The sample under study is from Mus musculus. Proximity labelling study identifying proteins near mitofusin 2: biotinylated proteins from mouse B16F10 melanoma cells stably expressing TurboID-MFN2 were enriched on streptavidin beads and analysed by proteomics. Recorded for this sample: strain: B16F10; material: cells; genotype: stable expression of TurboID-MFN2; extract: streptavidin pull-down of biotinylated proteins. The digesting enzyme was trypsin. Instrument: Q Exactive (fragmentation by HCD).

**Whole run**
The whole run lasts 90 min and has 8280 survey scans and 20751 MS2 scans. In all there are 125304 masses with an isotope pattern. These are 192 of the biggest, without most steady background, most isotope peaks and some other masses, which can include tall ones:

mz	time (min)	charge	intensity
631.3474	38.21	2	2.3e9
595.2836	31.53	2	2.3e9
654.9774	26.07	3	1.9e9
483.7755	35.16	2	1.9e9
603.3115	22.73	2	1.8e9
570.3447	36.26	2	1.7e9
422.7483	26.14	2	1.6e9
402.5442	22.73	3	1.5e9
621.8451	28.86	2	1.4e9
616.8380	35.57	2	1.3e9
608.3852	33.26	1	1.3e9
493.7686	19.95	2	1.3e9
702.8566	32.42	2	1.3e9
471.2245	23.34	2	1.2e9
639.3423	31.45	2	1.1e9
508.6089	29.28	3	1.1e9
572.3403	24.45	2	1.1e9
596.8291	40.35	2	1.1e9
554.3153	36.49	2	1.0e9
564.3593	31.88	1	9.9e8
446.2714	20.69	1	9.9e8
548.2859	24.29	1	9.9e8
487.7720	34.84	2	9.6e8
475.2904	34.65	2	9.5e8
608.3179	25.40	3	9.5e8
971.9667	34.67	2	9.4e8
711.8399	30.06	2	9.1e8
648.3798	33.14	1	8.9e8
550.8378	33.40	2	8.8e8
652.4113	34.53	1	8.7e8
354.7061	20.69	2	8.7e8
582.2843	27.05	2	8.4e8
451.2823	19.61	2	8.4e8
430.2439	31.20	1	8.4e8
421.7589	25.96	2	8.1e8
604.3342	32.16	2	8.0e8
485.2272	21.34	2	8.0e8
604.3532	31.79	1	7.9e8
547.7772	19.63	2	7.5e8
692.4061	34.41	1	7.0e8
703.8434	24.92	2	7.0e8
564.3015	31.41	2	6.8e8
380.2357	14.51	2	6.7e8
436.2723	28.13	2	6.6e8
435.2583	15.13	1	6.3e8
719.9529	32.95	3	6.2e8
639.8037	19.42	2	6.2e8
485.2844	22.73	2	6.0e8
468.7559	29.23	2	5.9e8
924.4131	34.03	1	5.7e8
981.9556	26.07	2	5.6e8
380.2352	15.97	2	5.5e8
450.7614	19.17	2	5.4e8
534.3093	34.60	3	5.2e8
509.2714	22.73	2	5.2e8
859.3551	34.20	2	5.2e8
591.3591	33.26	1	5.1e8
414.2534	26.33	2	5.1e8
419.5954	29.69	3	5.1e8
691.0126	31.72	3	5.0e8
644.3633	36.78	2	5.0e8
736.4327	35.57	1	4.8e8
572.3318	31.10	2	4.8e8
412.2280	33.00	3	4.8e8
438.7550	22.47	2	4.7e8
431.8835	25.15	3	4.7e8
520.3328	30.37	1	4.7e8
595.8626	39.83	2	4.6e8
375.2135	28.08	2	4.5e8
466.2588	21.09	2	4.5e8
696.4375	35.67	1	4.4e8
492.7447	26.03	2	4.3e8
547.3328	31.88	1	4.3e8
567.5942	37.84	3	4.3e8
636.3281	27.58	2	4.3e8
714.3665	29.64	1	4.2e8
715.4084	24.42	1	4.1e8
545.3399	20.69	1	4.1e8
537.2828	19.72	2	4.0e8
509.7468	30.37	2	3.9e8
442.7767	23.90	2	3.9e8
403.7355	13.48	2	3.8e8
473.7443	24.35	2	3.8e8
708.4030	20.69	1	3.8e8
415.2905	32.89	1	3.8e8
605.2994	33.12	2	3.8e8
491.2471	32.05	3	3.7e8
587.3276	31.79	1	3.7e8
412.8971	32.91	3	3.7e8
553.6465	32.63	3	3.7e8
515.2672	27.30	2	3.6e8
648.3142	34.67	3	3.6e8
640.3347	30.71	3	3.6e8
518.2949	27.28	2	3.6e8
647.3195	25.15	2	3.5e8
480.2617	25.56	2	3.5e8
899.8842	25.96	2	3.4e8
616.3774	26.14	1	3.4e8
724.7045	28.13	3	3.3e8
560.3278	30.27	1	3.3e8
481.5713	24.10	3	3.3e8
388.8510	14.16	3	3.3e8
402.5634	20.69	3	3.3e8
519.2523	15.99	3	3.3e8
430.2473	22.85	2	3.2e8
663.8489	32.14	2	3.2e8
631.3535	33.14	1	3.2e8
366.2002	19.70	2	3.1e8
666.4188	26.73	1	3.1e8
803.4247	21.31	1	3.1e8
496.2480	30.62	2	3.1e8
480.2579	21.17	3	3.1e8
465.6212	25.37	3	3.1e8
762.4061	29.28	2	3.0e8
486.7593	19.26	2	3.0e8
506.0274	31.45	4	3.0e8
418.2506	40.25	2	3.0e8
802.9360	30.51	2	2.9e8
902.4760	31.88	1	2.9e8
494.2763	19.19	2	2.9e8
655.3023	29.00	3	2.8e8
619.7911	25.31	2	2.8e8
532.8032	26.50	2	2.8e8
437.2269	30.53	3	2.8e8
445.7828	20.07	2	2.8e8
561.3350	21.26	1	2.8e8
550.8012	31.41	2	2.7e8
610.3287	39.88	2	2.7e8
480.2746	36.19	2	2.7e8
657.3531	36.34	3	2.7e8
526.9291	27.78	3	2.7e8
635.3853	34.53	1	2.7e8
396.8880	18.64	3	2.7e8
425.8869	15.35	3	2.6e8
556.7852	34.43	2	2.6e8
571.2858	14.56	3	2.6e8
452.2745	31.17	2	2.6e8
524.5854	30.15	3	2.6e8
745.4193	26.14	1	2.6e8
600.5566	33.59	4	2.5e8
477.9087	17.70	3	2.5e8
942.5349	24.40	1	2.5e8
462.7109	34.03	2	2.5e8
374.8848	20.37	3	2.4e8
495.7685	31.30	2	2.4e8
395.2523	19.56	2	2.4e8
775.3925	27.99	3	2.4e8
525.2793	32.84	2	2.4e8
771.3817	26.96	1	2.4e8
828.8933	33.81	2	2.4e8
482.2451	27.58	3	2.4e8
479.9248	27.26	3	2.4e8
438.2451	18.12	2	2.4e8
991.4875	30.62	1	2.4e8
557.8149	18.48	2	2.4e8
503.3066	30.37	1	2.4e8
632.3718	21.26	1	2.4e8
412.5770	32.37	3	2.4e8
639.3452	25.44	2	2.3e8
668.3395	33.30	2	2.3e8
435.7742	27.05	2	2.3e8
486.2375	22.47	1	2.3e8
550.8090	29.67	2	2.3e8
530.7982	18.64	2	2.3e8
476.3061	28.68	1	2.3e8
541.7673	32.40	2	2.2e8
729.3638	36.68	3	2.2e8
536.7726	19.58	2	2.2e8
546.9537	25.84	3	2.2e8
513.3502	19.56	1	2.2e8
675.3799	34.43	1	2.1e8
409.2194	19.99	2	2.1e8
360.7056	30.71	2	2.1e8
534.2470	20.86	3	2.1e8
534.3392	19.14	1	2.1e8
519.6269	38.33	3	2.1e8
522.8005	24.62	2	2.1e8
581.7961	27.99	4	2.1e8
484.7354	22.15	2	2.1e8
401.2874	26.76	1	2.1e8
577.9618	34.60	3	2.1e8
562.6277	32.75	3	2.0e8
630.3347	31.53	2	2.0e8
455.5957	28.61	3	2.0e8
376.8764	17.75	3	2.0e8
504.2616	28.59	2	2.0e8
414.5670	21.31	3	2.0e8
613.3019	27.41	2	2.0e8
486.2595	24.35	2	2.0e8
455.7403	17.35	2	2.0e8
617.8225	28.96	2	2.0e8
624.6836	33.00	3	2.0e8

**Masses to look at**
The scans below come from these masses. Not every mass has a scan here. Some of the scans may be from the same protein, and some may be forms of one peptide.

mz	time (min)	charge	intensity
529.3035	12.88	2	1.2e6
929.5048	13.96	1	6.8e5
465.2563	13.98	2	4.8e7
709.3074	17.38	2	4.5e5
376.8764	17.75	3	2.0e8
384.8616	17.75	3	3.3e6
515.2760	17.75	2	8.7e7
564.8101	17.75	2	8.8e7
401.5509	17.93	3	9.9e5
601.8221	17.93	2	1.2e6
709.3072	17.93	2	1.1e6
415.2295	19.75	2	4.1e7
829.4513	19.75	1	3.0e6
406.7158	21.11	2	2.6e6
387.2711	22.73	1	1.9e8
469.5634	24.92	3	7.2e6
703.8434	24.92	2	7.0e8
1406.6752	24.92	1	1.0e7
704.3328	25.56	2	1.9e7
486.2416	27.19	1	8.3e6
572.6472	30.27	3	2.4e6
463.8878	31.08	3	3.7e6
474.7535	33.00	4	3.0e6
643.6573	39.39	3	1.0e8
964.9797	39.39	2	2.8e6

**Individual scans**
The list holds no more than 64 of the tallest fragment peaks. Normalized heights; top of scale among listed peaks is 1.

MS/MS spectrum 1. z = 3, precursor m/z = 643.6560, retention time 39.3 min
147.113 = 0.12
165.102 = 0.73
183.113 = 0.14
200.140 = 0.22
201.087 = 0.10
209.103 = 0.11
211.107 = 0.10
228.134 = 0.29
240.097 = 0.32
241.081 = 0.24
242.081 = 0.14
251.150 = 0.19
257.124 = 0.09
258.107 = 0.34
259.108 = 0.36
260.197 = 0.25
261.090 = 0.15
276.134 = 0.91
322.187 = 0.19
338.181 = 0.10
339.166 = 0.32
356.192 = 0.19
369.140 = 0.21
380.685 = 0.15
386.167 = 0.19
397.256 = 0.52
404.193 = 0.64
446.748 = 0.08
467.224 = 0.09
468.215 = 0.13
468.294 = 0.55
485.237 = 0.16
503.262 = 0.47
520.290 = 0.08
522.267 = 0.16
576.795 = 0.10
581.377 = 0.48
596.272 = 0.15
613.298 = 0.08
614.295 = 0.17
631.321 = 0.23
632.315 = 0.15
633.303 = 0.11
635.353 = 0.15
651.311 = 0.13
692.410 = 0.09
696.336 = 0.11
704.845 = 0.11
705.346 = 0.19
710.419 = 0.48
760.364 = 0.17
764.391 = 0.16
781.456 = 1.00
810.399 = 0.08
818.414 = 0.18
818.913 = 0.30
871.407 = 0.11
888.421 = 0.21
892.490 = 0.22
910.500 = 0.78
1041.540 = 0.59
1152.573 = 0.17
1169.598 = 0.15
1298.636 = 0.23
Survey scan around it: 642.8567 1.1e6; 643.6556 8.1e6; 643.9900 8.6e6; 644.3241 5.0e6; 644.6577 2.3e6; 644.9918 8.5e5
Peptide call: FQQVQEQMEAEIAHLK (99%)
Labelled peaks:
147.113  y1+
200.140  int QV-CO
201.087  int EA
209.103  int AH
228.134  int QV
240.097  int QE-H2O
251.150  int HL
257.124  int QQ
258.107  int QE
259.108  b2-NH3+
260.197  y2+
261.090  int ME
276.134  b2+
322.187  int IAH
356.192  int QQV
386.167  int QEQ
397.256  y3+
404.193  b3+
446.748  y8-H2O++
468.294  y4+
485.237  int QVQE
503.262  b4+
576.795  y10-NH3++
581.377  y5+
614.295  b5-NH3+
631.321  b5+
692.410  y6-H2O+
704.845  y12-H2O++
705.346  y12-NH3++
710.419  y6+
760.364  b6+
781.456  y7+
818.414  y14-H2O++
818.913  y14-H2O++ iso1
888.421  b7+
892.490  y8-H2O+
910.500  y8+
1041.540  y9+
1152.573  y10-NH3+
1169.598  y10+
1298.636  y11+

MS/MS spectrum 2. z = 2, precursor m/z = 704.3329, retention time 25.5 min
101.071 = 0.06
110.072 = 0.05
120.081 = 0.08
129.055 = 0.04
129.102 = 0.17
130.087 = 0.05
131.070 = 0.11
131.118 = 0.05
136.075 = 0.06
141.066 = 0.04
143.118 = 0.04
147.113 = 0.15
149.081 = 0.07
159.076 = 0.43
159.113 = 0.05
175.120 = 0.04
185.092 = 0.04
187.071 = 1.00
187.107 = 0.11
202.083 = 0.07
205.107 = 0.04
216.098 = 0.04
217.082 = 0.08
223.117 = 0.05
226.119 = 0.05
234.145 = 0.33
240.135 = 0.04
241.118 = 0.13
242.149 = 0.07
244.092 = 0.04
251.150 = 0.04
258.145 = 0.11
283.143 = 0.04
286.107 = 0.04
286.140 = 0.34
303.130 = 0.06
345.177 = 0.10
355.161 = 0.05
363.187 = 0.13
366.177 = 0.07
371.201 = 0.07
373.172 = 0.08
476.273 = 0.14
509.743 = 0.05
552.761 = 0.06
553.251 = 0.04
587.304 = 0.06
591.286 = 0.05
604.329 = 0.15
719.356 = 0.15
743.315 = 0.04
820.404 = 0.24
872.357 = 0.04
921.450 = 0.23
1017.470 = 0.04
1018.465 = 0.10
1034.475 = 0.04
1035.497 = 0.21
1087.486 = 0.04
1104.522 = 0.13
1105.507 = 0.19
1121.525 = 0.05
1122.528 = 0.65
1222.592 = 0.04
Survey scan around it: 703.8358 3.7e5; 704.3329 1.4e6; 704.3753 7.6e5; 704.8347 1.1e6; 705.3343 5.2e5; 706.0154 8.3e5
Peptide call: DAVSNTTN[Deamidated]QLESK (99%)
Labelled peaks:
101.071  imm(Q)
129.102  y1-H2O+
130.087  y1-NH3+
147.113  y1+
159.076  a2+
159.113  int VS-CO
187.071  b2+
187.107  int VS
202.083  int SN
216.098  int NT
217.082  int TN[Deamidated]
234.145  y2+
242.149  int QL
244.092  int N[Deamidated]Q
258.145  a3+
286.140  b3+
303.130  int SNT
345.177  y3-H2O+
355.161  b4-H2O+
363.187  y3+
373.172  b4+
476.273  y4+
509.743  y9-NH3++
552.761  y10-H2O++
553.251  y10-NH3++
587.304  y5-NH3+
604.329  y5+
719.356  y6+
820.404  y7+
921.450  y8+
1018.465  y9-NH3+
1035.497  y9+
1104.522  y10-H2O+
1105.507  y10-NH3+
1122.528  y10+

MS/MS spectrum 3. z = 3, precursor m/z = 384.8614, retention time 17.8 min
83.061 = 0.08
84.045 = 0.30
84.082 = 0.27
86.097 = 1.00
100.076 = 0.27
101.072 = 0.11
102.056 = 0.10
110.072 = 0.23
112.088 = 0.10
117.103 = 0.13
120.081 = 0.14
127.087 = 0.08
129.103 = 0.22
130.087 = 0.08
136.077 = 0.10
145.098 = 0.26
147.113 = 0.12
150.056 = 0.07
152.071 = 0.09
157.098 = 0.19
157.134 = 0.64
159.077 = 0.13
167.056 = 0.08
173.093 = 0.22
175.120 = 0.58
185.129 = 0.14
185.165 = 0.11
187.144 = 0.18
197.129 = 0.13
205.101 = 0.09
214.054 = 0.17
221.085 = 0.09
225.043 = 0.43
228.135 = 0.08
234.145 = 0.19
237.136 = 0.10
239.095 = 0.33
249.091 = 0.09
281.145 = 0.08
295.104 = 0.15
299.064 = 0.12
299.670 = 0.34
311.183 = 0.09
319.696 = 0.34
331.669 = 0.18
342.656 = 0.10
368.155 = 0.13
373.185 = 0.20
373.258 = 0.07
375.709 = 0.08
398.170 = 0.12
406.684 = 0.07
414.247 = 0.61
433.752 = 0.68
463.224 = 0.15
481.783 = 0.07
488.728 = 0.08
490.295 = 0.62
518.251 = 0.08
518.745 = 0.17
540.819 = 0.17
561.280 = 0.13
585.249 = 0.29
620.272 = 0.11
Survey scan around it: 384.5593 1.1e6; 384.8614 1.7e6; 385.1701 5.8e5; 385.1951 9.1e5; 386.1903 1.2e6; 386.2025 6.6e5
Peptide call: VQLQEAERR + an aluminium ion in place of three protons (+23.958 Da) (site open) (40%)
Labelled peaks:
84.045  imm(E-H2O)
86.097  imm(L/I)
101.072  imm(Q)
102.056  imm(E)
112.088  imm(R-NH3)
175.120  y1+
228.135  b2+
342.656  y5++
398.170  y6-NH3++
406.684  y6++
463.224  y7++
518.251  y8-H2O++
518.745  y8-NH3++

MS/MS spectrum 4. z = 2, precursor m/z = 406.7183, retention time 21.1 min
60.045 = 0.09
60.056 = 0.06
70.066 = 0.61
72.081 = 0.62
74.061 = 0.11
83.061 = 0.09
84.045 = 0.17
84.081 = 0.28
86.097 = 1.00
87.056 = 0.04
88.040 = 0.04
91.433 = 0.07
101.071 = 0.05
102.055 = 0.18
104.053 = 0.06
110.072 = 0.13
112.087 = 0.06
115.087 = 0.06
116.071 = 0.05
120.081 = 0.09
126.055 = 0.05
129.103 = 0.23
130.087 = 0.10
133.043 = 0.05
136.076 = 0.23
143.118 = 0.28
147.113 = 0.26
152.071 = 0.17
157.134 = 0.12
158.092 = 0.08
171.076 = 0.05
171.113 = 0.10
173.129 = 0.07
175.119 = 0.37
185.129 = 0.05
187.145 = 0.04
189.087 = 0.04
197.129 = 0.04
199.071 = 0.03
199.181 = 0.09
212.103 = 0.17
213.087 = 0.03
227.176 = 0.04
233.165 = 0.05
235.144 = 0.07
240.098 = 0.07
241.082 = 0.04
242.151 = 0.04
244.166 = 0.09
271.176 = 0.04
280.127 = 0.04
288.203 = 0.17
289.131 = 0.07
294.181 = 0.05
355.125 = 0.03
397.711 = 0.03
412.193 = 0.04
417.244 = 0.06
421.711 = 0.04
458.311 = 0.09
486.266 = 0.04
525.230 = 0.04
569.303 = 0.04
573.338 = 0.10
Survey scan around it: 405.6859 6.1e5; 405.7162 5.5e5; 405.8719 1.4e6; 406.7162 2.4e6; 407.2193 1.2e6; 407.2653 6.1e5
Peptide call: [Gln->pyro-Glu]-QENGILR (85%)
Labelled peaks:
84.045  a1+
86.097  imm(L/I)
87.056  imm(N)
101.071  imm(Q)
102.055  imm(E)
112.087  imm(R-NH3)
158.092  y1-NH3+
175.119  y1+
213.087  a2+
241.082  b2+
271.176  y2-NH3+
288.203  y2+
355.125  b3+
397.711  p-H2O++
458.311  y4+
525.230  b5+

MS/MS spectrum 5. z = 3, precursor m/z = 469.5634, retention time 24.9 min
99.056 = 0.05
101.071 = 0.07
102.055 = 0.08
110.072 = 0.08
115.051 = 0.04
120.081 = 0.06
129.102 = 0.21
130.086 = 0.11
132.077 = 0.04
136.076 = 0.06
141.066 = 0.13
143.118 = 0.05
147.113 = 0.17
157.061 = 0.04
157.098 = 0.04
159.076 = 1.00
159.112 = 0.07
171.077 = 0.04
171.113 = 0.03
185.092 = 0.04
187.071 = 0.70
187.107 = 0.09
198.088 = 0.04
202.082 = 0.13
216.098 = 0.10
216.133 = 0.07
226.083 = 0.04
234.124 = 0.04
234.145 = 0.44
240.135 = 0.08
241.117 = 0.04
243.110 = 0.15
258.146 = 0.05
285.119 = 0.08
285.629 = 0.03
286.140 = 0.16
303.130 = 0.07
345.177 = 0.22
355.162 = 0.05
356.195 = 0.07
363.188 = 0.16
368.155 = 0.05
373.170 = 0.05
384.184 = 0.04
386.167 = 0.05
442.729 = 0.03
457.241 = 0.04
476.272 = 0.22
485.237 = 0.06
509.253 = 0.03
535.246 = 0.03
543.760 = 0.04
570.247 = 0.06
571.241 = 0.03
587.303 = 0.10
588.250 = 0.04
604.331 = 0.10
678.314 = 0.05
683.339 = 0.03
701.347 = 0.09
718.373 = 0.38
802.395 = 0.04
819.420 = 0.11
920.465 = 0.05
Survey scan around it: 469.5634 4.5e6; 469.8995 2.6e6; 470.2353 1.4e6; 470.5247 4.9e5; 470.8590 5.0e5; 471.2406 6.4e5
Compared with scan 2, the neutral mass is about 0.98 Da lighter. The peaks in common include that scan's b2+, b3+, b4+, y1+, y2+, y3+, y4+ and y5+. Moved by the same mass: scan 2's y6+ to 718.373, y7+ to 819.420, y8+ to 920.465.
Peptide call: DAVSNTTNQLESK (99%)
Labelled peaks:
101.071  imm(Q)
102.055  imm(E)
129.102  y1-H2O+
130.086  y1-NH3+
143.118  int AV-CO
147.113  y1+
159.076  a2+
159.112  int VS-CO
171.113  int AV
187.071  b2+
187.107  int VS
198.088  int NT-H2O
202.082  int SN
216.098  int NT
216.133  y2-H2O+
234.145  y2+
243.110  int NQ
258.146  a3+
285.119  int SNT-H2O
286.140  b3+
303.130  int SNT
345.177  y3-H2O+
355.162  b4-H2O+
356.195  int NQL
363.188  y3+
373.170  b4+
457.241  int TNQL
476.272  y4+
485.237  int NQLE
570.247  b6-H2O+
571.241  b6-NH3+
587.303  y5-NH3+
604.331  y5+
701.347  y6-NH3+
718.373  y6+
802.395  y7-NH3+
819.420  y7+
920.465  y8+

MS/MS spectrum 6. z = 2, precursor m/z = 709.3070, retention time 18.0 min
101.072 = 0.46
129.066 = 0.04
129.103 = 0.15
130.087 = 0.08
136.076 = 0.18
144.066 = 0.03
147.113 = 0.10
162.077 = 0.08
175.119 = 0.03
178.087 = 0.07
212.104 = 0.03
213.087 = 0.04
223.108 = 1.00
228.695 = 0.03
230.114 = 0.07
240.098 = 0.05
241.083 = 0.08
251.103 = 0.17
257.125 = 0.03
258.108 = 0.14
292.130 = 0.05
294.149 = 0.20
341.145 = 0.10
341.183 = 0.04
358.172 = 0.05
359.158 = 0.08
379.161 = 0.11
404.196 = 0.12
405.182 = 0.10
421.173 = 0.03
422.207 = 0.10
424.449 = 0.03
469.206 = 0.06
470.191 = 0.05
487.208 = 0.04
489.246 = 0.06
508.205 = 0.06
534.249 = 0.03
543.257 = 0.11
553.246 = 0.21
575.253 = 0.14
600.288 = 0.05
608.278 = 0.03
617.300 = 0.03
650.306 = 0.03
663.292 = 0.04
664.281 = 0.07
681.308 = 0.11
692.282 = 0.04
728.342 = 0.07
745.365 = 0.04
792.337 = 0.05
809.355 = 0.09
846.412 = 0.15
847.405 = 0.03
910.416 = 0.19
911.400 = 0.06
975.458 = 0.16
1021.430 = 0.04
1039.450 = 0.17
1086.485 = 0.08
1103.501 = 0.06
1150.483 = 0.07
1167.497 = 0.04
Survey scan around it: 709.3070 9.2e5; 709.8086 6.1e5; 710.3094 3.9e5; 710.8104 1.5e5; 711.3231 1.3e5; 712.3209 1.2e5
Peptide call: SYQETQQMQM[Oxidation]K (99%)
Labelled peaks:
101.072  imm(Q)
129.103  y1-H2O+
130.087  y1-NH3+
136.076  imm(Y)
147.113  y1+
212.104  int TQ-H2O
223.108  a2+
230.114  int TQ
240.098  int QE-H2O
251.103  b2+
257.125  int QQ
258.108  int QE
292.130  int YQ
294.149  y2+
341.145  int QET-H2O
358.172  int TQQ
359.158  int QET
379.161  b3+
404.196  y3-H2O+
405.182  y6++
421.173  int YQE
422.207  y3+
489.246  y4-CH4SO+
508.205  b4+
553.246  y4+
575.253  y9-H2O++
664.281  y5-NH3+
681.308  y5+
745.365  y6-CH4SO+
792.337  y6-NH3+
809.355  y6+
846.412  y7-CH4SO+
910.416  y7+
975.458  y8-CH4SO+
1021.430  y8-H2O+
1039.450  y8+
1150.483  y9-NH3+
1167.497  y9+

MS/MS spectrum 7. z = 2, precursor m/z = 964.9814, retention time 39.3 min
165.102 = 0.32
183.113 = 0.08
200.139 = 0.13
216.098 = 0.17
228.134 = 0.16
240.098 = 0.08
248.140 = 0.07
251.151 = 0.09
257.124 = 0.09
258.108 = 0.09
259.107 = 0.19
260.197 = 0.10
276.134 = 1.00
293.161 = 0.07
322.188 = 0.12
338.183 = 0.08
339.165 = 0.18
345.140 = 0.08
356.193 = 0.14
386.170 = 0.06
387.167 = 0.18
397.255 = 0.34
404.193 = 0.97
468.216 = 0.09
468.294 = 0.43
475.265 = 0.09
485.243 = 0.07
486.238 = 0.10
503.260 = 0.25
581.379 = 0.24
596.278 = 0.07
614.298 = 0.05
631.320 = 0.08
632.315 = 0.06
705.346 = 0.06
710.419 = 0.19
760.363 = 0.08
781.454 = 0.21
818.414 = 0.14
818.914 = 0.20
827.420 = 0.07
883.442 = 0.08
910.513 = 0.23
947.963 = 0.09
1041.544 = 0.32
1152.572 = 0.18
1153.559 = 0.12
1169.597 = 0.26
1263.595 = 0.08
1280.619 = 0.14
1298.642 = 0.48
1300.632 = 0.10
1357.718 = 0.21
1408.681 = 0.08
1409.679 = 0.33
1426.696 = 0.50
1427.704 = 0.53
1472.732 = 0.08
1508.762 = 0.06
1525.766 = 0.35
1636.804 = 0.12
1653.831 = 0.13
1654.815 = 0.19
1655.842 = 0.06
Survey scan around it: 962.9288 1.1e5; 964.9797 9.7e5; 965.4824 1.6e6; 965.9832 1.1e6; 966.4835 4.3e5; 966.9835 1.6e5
Same neutral mass as scan 1, in a different charge state and at about the same time. Recurring here: that scan's y3+, y4+, y5+, y6+, y7+, y9+, y10+ and y11+.
Peptide call: FQQVQEQMEAEIAHLK (99%)
Labelled peaks:
200.139  int QV-CO
228.134  int QV
240.098  int QE-H2O
248.140  a2+
251.151  int HL
257.124  int QQ
258.108  int QE
259.107  b2-NH3+
260.197  y2+
276.134  b2+
322.188  int IAH
356.193  int QQV
386.170  int QEQ
387.167  b3-NH3+
397.255  y3+
404.193  b3+
468.294  y4+
475.265  a4+
486.238  b4-NH3+
503.260  b4+
581.379  y5+
614.298  b5-NH3+
631.320  b5+
705.346  y12-NH3++
710.419  y6+
760.363  b6+
781.454  y7+
818.414  y14-H2O++
818.914  y14-H2O++ iso1
827.420  y14++
1041.544  y9+
1152.572  y10-NH3+
1169.597  y10+
1280.619  y11-H2O+
1298.642  y11+
1408.681  y12-H2O+
1409.679  y12-NH3+
1426.696  y12+
1427.704  y12+ iso1
1525.766  y13+
1636.804  y14-NH3+
1653.831  y14+

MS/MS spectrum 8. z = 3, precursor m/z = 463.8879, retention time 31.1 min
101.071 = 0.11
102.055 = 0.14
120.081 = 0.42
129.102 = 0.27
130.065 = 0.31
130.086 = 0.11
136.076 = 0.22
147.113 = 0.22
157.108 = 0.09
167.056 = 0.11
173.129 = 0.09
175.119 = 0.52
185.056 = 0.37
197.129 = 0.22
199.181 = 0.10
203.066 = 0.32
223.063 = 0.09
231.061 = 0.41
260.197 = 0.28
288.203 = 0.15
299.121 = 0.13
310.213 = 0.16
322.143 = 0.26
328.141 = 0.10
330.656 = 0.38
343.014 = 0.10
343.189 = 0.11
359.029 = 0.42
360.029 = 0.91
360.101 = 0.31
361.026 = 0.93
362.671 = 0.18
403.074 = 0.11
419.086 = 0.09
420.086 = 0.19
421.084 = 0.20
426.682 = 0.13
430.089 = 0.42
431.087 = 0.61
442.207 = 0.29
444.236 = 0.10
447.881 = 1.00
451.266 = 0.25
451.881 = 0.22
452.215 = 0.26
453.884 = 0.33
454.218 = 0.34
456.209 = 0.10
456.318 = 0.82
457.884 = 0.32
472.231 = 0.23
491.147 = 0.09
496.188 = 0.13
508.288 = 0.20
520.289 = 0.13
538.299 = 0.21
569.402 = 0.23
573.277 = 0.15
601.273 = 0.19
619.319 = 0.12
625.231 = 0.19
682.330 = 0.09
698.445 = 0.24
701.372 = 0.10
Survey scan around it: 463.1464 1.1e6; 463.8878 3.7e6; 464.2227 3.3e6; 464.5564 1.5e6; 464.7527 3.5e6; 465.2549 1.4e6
Peptide call: RWEEVQSYIR, carrying an aluminium ion in place of three protons (+23.958 Da) at an undetermined site (90%)
Labelled peaks:
101.071  imm(Q)
102.055  imm(E)
136.076  imm(Y)
157.108  y1-H2O+
175.119  y1+
288.203  y2+
343.189  b2+
426.682  b6++
444.236  a3+
451.266  y3+
454.218  b3-H2O+
457.884  p-H2O+++
472.231  b3+
520.289  y4-H2O+
538.299  y4+
625.231  b4+

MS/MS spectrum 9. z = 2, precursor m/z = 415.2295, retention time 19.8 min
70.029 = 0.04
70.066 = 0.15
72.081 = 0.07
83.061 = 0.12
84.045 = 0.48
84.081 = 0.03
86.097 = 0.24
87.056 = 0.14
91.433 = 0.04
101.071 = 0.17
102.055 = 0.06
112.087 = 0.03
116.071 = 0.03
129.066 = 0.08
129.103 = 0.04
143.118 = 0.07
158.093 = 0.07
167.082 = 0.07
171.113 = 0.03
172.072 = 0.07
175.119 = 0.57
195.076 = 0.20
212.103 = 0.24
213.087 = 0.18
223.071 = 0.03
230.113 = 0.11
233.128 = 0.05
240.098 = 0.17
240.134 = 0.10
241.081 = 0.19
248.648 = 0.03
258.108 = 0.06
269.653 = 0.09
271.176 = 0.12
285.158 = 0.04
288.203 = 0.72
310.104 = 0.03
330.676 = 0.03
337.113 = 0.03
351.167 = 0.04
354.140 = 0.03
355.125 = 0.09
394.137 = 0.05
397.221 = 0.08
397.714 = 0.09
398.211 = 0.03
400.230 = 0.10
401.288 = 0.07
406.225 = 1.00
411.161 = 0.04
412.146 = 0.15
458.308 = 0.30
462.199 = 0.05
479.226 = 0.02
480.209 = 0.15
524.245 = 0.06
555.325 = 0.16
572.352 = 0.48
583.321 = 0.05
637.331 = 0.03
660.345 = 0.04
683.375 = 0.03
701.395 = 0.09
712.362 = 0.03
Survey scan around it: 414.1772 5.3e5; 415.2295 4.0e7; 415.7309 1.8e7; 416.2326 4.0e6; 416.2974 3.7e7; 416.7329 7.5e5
Compared with scan 4, this peptide measures about 17.02 Da heavier. Shared peaks include scan 4's y1+, y2+ and y4+. Moved by the same mass: scan 4's b2+ to 258.108.
Peptide call: QENGILR (99%)
Labelled peaks:
84.045  imm(E-H2O)
86.097  imm(L/I)
87.056  imm(N)
101.071  a1+
102.055  imm(E)
112.087  imm(R-NH3)
143.118  int GI-CO
158.093  y1-NH3+
171.113  int GI
172.072  int NG
175.119  y1+
230.113  a2+
240.098  b2-H2O+
241.081  b2-NH3+
258.108  b2+
271.176  y2-NH3+
285.158  int NGI
288.203  y2+
354.140  b3-H2O+
355.125  b3-NH3+
401.288  y3+
406.225  p-H2O++
411.161  b4-H2O+
412.146  b4-NH3+
458.308  y4+
524.245  b5-H2O+
555.325  y5-NH3+
572.352  y5+
637.331  b6-H2O+
701.395  y6+

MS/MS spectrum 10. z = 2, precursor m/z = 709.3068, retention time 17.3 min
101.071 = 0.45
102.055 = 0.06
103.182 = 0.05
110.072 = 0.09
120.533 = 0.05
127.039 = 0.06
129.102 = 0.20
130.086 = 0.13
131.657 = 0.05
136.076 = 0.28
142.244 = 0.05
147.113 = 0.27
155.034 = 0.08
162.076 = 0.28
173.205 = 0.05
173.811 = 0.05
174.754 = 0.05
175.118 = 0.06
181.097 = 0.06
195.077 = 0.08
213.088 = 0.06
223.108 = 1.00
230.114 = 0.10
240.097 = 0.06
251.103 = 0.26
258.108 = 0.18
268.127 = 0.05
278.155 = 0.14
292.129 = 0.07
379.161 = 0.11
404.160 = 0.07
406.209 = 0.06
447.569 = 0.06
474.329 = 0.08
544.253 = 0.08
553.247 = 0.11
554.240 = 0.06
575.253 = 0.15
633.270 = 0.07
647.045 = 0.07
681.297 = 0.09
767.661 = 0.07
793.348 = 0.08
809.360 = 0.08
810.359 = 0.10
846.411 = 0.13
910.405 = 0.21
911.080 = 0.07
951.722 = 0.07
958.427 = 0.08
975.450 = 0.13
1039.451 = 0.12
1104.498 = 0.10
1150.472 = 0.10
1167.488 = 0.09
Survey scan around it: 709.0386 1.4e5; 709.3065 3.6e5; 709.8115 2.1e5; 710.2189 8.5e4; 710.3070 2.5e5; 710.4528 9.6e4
Same precursor as scan 6. A modification may sit on another residue here, which would move the fragments between the two sites. The peaks in common include that scan's b2+, b3+, y1+, y4+, y5+, y6+, y7+ and y8+.
Peptide call: SYQETQQM[Oxidation]QMK (98%)
Labelled peaks:
101.071  imm(Q)
102.055  imm(E)
129.102  y1-H2O+
130.086  y1-NH3+
136.076  imm(Y)
147.113  y1+
223.108  a2+
230.114  int TQ
240.097  int QE-H2O
251.103  b2+
258.108  int QE
278.155  y2+
292.129  int YQ
379.161  b3+
404.160  int QQM[Oxidation]
406.209  y3+
553.247  y4+
575.253  y9-H2O++
681.297  y5+
809.360  y6+
846.411  y7-CH4SO+
910.405  y7+
975.450  y8-CH4SO+
1039.451  y8+
1150.472  y9-NH3+

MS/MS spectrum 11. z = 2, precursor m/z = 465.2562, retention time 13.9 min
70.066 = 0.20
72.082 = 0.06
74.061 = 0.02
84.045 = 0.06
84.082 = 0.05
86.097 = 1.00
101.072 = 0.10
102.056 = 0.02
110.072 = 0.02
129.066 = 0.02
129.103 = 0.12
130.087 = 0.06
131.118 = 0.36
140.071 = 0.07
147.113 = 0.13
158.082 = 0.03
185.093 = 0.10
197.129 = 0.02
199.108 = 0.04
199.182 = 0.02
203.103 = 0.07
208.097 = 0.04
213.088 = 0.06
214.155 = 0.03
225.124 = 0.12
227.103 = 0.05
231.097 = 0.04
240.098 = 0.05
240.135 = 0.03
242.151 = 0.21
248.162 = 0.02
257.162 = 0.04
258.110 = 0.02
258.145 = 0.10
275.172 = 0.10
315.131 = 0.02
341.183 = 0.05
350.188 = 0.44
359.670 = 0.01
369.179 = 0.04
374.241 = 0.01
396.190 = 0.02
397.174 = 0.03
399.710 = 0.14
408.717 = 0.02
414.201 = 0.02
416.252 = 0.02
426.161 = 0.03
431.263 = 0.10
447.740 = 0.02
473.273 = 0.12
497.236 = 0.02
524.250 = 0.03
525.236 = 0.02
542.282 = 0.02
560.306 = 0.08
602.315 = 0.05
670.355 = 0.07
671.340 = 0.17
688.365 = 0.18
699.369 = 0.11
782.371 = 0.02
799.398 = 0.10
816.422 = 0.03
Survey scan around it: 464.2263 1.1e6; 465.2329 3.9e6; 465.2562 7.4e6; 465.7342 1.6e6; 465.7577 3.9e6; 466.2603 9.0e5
Peptide call: LQQEGVQK (99%)
Labelled peaks:
72.082  imm(V)
84.045  imm(E-H2O)
84.082  imm(K-NH3)
86.097  imm(L/I)
101.072  imm(Q)
102.056  imm(E)
129.103  y1-H2O+
130.087  y1-NH3+
147.113  y1+
214.155  a2+
225.124  b2-NH3+
240.098  int QE-H2O
242.151  b2+
257.162  y2-H2O+
258.110  int QE
258.145  y2-NH3+
275.172  y2+
315.131  int QEG
374.241  y3+
399.710  y7-H2O++
408.717  y7++
414.201  int QEGV
431.263  y4+
560.306  y5+
670.355  y6-H2O+
671.340  y6-NH3+
688.365  y6+
799.398  y7-NH3+
816.422  y7+
Further peaks fit a co-eluting peptide: ETPEGPATK/2 at m/z 465.23, with b2+ 231.097, y2+ 248.162, y4+ 416.252, y5+ 473.273, y6+ 602.315, y7+ 699.369

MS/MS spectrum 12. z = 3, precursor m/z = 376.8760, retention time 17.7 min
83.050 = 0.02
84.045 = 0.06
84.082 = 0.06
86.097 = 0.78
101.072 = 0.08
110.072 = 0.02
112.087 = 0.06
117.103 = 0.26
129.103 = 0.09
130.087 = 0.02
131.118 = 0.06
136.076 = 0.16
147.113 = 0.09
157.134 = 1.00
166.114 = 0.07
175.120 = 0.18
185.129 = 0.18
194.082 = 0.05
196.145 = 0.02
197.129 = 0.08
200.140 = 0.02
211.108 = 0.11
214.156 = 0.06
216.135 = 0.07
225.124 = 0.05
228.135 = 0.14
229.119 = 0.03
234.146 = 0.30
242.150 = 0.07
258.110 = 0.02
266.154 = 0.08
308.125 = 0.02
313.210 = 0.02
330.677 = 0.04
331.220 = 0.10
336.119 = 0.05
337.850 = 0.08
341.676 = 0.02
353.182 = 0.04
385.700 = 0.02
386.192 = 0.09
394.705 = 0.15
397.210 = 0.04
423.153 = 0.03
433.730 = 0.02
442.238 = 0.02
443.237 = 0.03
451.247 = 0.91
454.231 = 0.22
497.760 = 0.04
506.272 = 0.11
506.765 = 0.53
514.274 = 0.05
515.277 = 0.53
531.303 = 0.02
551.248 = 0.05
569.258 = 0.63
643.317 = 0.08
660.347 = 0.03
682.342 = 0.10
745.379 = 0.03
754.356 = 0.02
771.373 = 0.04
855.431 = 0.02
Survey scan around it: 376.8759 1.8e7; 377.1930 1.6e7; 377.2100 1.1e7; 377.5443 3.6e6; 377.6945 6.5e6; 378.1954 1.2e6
Peptide call: VQLQEAERR (99%)
Labelled peaks:
84.045  imm(E-H2O)
86.097  imm(L/I)
101.072  imm(Q)
112.087  imm(R-NH3)
166.114  y2++
175.120  y1+
200.140  a2+
211.108  b2-NH3+
214.156  int QL-CO
228.135  b2+
242.150  int QL
258.110  int QE
266.154  y4++
313.210  y2-H2O+
330.677  y5++
331.220  y2+
385.700  y6-H2O++
386.192  y6-NH3++
394.705  y6++
442.238  y7-H2O++
443.237  y3-NH3+
451.247  y7++
506.272  y8-H2O++
506.765  y8-NH3++
514.274  y4-NH3+
515.277  y8++
531.303  y4+
643.317  y5-NH3+
660.347  y5+
771.373  y6-NH3+

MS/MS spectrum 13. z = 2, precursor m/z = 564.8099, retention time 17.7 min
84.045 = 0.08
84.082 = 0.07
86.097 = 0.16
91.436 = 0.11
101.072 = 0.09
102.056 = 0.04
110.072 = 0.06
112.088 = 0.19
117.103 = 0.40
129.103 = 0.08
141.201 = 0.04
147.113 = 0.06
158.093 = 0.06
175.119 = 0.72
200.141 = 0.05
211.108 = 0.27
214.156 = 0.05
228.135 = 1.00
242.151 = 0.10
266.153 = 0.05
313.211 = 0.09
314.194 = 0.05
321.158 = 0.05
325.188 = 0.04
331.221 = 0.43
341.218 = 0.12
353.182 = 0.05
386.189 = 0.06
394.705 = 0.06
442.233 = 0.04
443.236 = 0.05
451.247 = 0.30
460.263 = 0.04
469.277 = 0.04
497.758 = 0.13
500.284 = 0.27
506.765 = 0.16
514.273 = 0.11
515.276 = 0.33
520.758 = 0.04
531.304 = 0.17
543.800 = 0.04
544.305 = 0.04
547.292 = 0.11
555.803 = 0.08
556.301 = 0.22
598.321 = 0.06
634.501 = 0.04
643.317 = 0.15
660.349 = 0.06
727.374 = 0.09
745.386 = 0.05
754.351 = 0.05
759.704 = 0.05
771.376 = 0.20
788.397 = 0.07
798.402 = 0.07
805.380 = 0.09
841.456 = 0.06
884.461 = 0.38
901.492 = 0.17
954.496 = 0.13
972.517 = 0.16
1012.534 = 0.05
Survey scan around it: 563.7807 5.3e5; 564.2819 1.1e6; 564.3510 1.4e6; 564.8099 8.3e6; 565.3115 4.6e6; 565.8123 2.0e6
Same neutral mass as scan 12, at another charge and at about the same time. Recurring here: that scan's y1+, y2+, y4+, y4++, y5+, y6++, y7++ and y8++.
Peptide call: VQLQEAERR (99%)
Labelled peaks:
84.045  imm(E-H2O)
86.097  imm(L/I)
101.072  imm(Q)
102.056  imm(E)
112.088  imm(R-NH3)
158.093  y1-NH3+
175.119  y1+
200.141  a2+
211.108  b2-NH3+
214.156  int QL-CO
228.135  b2+
242.151  int QL
266.153  y4++
313.211  y2-H2O+
314.194  y2-NH3+
331.221  y2+
341.218  b3+
386.189  y6-NH3++
394.705  y6++
442.233  int LQEA
443.236  y3-NH3+
451.247  y7++
460.263  y3+
469.277  b4+
506.765  y8-NH3++
514.273  y4-NH3+
515.276  y8++
531.304  y4+
555.803  p-H2O++
556.301  p-NH3++
598.321  b5+
643.317  y5-NH3+
660.349  y5+
771.376  y6-NH3+
788.397  y6+
798.402  b7+
884.461  y7-NH3+
901.492  y7+
954.496  b8+

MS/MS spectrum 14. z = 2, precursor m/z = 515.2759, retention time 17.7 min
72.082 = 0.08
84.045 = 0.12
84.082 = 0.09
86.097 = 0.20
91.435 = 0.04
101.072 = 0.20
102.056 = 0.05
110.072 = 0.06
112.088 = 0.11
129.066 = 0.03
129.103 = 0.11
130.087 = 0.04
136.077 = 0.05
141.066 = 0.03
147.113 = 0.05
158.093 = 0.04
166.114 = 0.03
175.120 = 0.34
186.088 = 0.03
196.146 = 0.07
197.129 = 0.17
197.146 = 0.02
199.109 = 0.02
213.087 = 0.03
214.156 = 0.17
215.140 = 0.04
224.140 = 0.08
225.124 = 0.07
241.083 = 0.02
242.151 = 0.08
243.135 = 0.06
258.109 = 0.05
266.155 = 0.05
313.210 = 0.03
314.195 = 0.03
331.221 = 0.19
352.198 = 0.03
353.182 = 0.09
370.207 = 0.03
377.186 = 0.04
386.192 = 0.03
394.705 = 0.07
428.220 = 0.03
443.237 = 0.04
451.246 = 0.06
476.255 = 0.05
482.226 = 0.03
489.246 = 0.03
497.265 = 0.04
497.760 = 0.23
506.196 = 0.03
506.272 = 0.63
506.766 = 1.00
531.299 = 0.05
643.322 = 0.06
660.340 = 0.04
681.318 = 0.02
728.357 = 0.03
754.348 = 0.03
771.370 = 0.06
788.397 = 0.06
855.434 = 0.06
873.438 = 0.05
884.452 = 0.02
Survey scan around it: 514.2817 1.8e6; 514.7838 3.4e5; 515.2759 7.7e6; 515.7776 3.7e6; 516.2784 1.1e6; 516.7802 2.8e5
Compared with scan 13, the neutral mass is about 99.07 Da lighter. The two peak together, so the shorter may have broken off the longer in the ion source. The peaks in common include scan 13's y1+, y2+, y4+, y4++, y5+, y6+, y6++ and y7++. Shifted by that mass: scan 13's b3+ to 242.151 (b2+ here), b4+ to 370.207 (b3+ here), b8+ to 855.434 (b7+ here).
Peptide call: QLQEAERR (99%)
Labelled peaks:
84.045  imm(E-H2O)
86.097  imm(L/I)
101.072  a1+
102.056  imm(E)
112.088  imm(R-NH3)
158.093  y1-NH3+
175.120  y1+
214.156  a2+
224.140  b2-H2O+
225.124  b2-NH3+
242.151  b2+
258.109  int QE
266.155  y4++
313.210  y2-H2O+
314.195  y2-NH3+
331.221  y2+
352.198  b3-H2O+
353.182  b3-NH3+
370.207  b3+
386.192  y6-NH3++
394.705  y6++
428.220  b7++
443.237  y3-NH3+
451.246  y7++
482.226  b4-NH3+
506.272  p-H2O++
506.766  p-NH3++
531.299  y4+
643.322  y5-NH3+
660.340  y5+
681.318  b6-H2O+
771.370  y6-NH3+
788.397  y6+
855.434  b7+
884.452  y7-NH3+

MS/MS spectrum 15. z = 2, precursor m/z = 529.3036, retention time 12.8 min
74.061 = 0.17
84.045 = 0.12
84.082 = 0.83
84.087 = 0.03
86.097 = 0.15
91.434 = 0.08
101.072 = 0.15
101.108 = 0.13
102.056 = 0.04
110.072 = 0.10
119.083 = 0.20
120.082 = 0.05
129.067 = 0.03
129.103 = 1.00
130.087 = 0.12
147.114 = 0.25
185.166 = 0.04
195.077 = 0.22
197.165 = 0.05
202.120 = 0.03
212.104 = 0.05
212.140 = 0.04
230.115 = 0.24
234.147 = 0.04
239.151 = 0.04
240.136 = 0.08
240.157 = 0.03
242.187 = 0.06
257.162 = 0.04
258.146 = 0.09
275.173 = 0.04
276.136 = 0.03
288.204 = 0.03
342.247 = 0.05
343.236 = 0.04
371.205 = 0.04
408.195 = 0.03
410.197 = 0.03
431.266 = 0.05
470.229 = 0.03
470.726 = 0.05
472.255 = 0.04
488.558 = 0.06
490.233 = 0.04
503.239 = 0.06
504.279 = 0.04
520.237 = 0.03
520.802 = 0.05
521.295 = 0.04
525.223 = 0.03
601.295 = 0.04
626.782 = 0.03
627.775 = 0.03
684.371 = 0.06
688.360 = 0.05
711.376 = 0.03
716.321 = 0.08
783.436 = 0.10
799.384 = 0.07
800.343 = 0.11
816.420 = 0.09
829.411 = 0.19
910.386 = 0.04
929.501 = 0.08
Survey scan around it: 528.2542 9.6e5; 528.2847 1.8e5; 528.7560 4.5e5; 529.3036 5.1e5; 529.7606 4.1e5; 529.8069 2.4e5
Relative to scan 11, the neutral mass is about 128.09 Da heavier. Recurring here: that scan's y1+, y2+, y4+, y6+ and y7+.
Peptide call: KLQQEGVQK (99%)
Labelled peaks:
84.045  imm(E-H2O)
84.082  imm(K-NH3)
86.097  imm(L/I)
101.072  imm(Q)
101.108  a1+
102.056  imm(E)
129.103  y1-H2O+
130.087  y1-NH3+
147.114  y1+
242.187  b2+
257.162  y2-H2O+
258.146  y2-NH3+
275.173  y2+
342.247  a3+
431.266  y4+
684.371  b6+
688.360  y6+
783.436  b7+
799.384  y7-NH3+
816.420  y7+
929.501  y8+

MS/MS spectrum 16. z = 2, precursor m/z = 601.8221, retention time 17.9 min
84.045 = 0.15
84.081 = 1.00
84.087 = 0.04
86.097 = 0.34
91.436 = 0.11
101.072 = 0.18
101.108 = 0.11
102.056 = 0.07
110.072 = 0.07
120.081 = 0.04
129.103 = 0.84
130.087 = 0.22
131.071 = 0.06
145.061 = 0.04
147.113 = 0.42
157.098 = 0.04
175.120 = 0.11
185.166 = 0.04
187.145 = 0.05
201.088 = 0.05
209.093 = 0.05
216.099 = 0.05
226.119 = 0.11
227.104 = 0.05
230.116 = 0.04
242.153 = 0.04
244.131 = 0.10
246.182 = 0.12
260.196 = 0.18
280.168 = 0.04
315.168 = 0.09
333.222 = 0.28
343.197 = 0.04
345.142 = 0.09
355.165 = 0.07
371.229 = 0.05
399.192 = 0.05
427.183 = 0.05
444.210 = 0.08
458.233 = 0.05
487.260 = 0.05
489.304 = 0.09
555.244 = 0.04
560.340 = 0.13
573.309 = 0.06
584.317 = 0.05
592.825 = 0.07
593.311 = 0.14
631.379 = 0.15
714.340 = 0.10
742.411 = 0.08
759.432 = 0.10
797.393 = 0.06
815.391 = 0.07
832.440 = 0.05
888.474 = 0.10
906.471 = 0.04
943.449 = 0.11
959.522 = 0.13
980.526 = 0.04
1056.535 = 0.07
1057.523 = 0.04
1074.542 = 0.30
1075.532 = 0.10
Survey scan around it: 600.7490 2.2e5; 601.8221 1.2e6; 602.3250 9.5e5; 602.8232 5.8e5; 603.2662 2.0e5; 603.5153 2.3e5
Peptide call: KN[Deamidated]AEQAATQLK (99%)
Labelled peaks:
84.045  imm(E-H2O)
84.081  imm(K-NH3)
86.097  imm(L/I)
101.072  imm(Q)
101.108  a1+
102.056  imm(E)
129.103  y1-H2O+
130.087  y1-NH3+
147.113  y1+
201.088  int AE
226.119  b2-H2O+
227.104  b2-NH3+
230.116  int TQ
242.153  int QL
244.131  b2+
260.196  y2+
315.168  b3+
343.197  int TQL
371.229  y3-NH3+
399.192  b8-H2O++
427.183  b4-NH3+
444.210  b4+
489.304  y4+
555.244  b5-NH3+
560.340  y5+
592.825  p-H2O++
593.311  p-NH3++
631.379  y6+
714.340  b7+
742.411  y7-NH3+
759.432  y7+
815.391  b8+
888.474  y8+
943.449  b9+
959.522  y9+
1056.535  b10+
1057.523  y10-NH3+
1074.542  y10+

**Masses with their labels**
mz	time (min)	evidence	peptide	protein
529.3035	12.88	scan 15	KLQQEGVQK	Ktn1
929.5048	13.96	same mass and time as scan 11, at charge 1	LQQEGVQK	Ktn1
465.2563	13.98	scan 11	LQQEGVQK	Ktn1
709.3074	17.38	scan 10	SYQETQQM[Oxidation]QMK	Ktn1
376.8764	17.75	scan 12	VQLQEAERR	Ktn1
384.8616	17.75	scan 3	VQLQEAERR with an aluminium ion in place of three protons (+23.958 Da) (unlocalised) (only a guess)	Ktn1, if the peptide is right
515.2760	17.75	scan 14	QLQEAERR	Ktn1
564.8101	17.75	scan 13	VQLQEAERR	Ktn1
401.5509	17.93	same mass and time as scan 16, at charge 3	KN[Deamidated]AEQAATQLK	Ktn1
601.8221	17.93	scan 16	KN[Deamidated]AEQAATQLK	Ktn1
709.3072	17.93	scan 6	SYQETQQMQM[Oxidation]K	Ktn1
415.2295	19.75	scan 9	QENGILR	Ktn1 (or a close relative)
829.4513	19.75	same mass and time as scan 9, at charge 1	QENGILR	Ktn1 (or a close relative)
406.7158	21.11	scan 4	[Gln->pyro-Glu]-QENGILR	Ktn1 (or a close relative)
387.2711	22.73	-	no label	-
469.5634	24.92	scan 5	DAVSNTTNQLESK	Ktn1
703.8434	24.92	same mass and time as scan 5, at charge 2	DAVSNTTNQLESK	Ktn1
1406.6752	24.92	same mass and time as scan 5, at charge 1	DAVSNTTNQLESK	Ktn1
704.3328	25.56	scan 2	DAVSNTTN[Deamidated]QLESK	Ktn1
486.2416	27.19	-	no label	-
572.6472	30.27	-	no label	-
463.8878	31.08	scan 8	RWEEVQSYIR and an aluminium ion in place of three protons (+23.958 Da), position not fixed by the fragments	Ktn1
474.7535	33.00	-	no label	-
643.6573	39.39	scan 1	FQQVQEQMEAEIAHLK	Ktn1
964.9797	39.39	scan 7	FQQVQEQMEAEIAHLK	Ktn1

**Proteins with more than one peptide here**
- Scans 1, 2, 4, 5, 6, 7, 8, 9, 10, 11, 12, 13, 14, 15 and 16: 10 peptides of Kinectin (Ktn1, Q61595). These scans cover residues 400-446 and 471-508 of its 1327 residues. 1 of the peptides could also come from a close relative. Scan 3 may belong here too.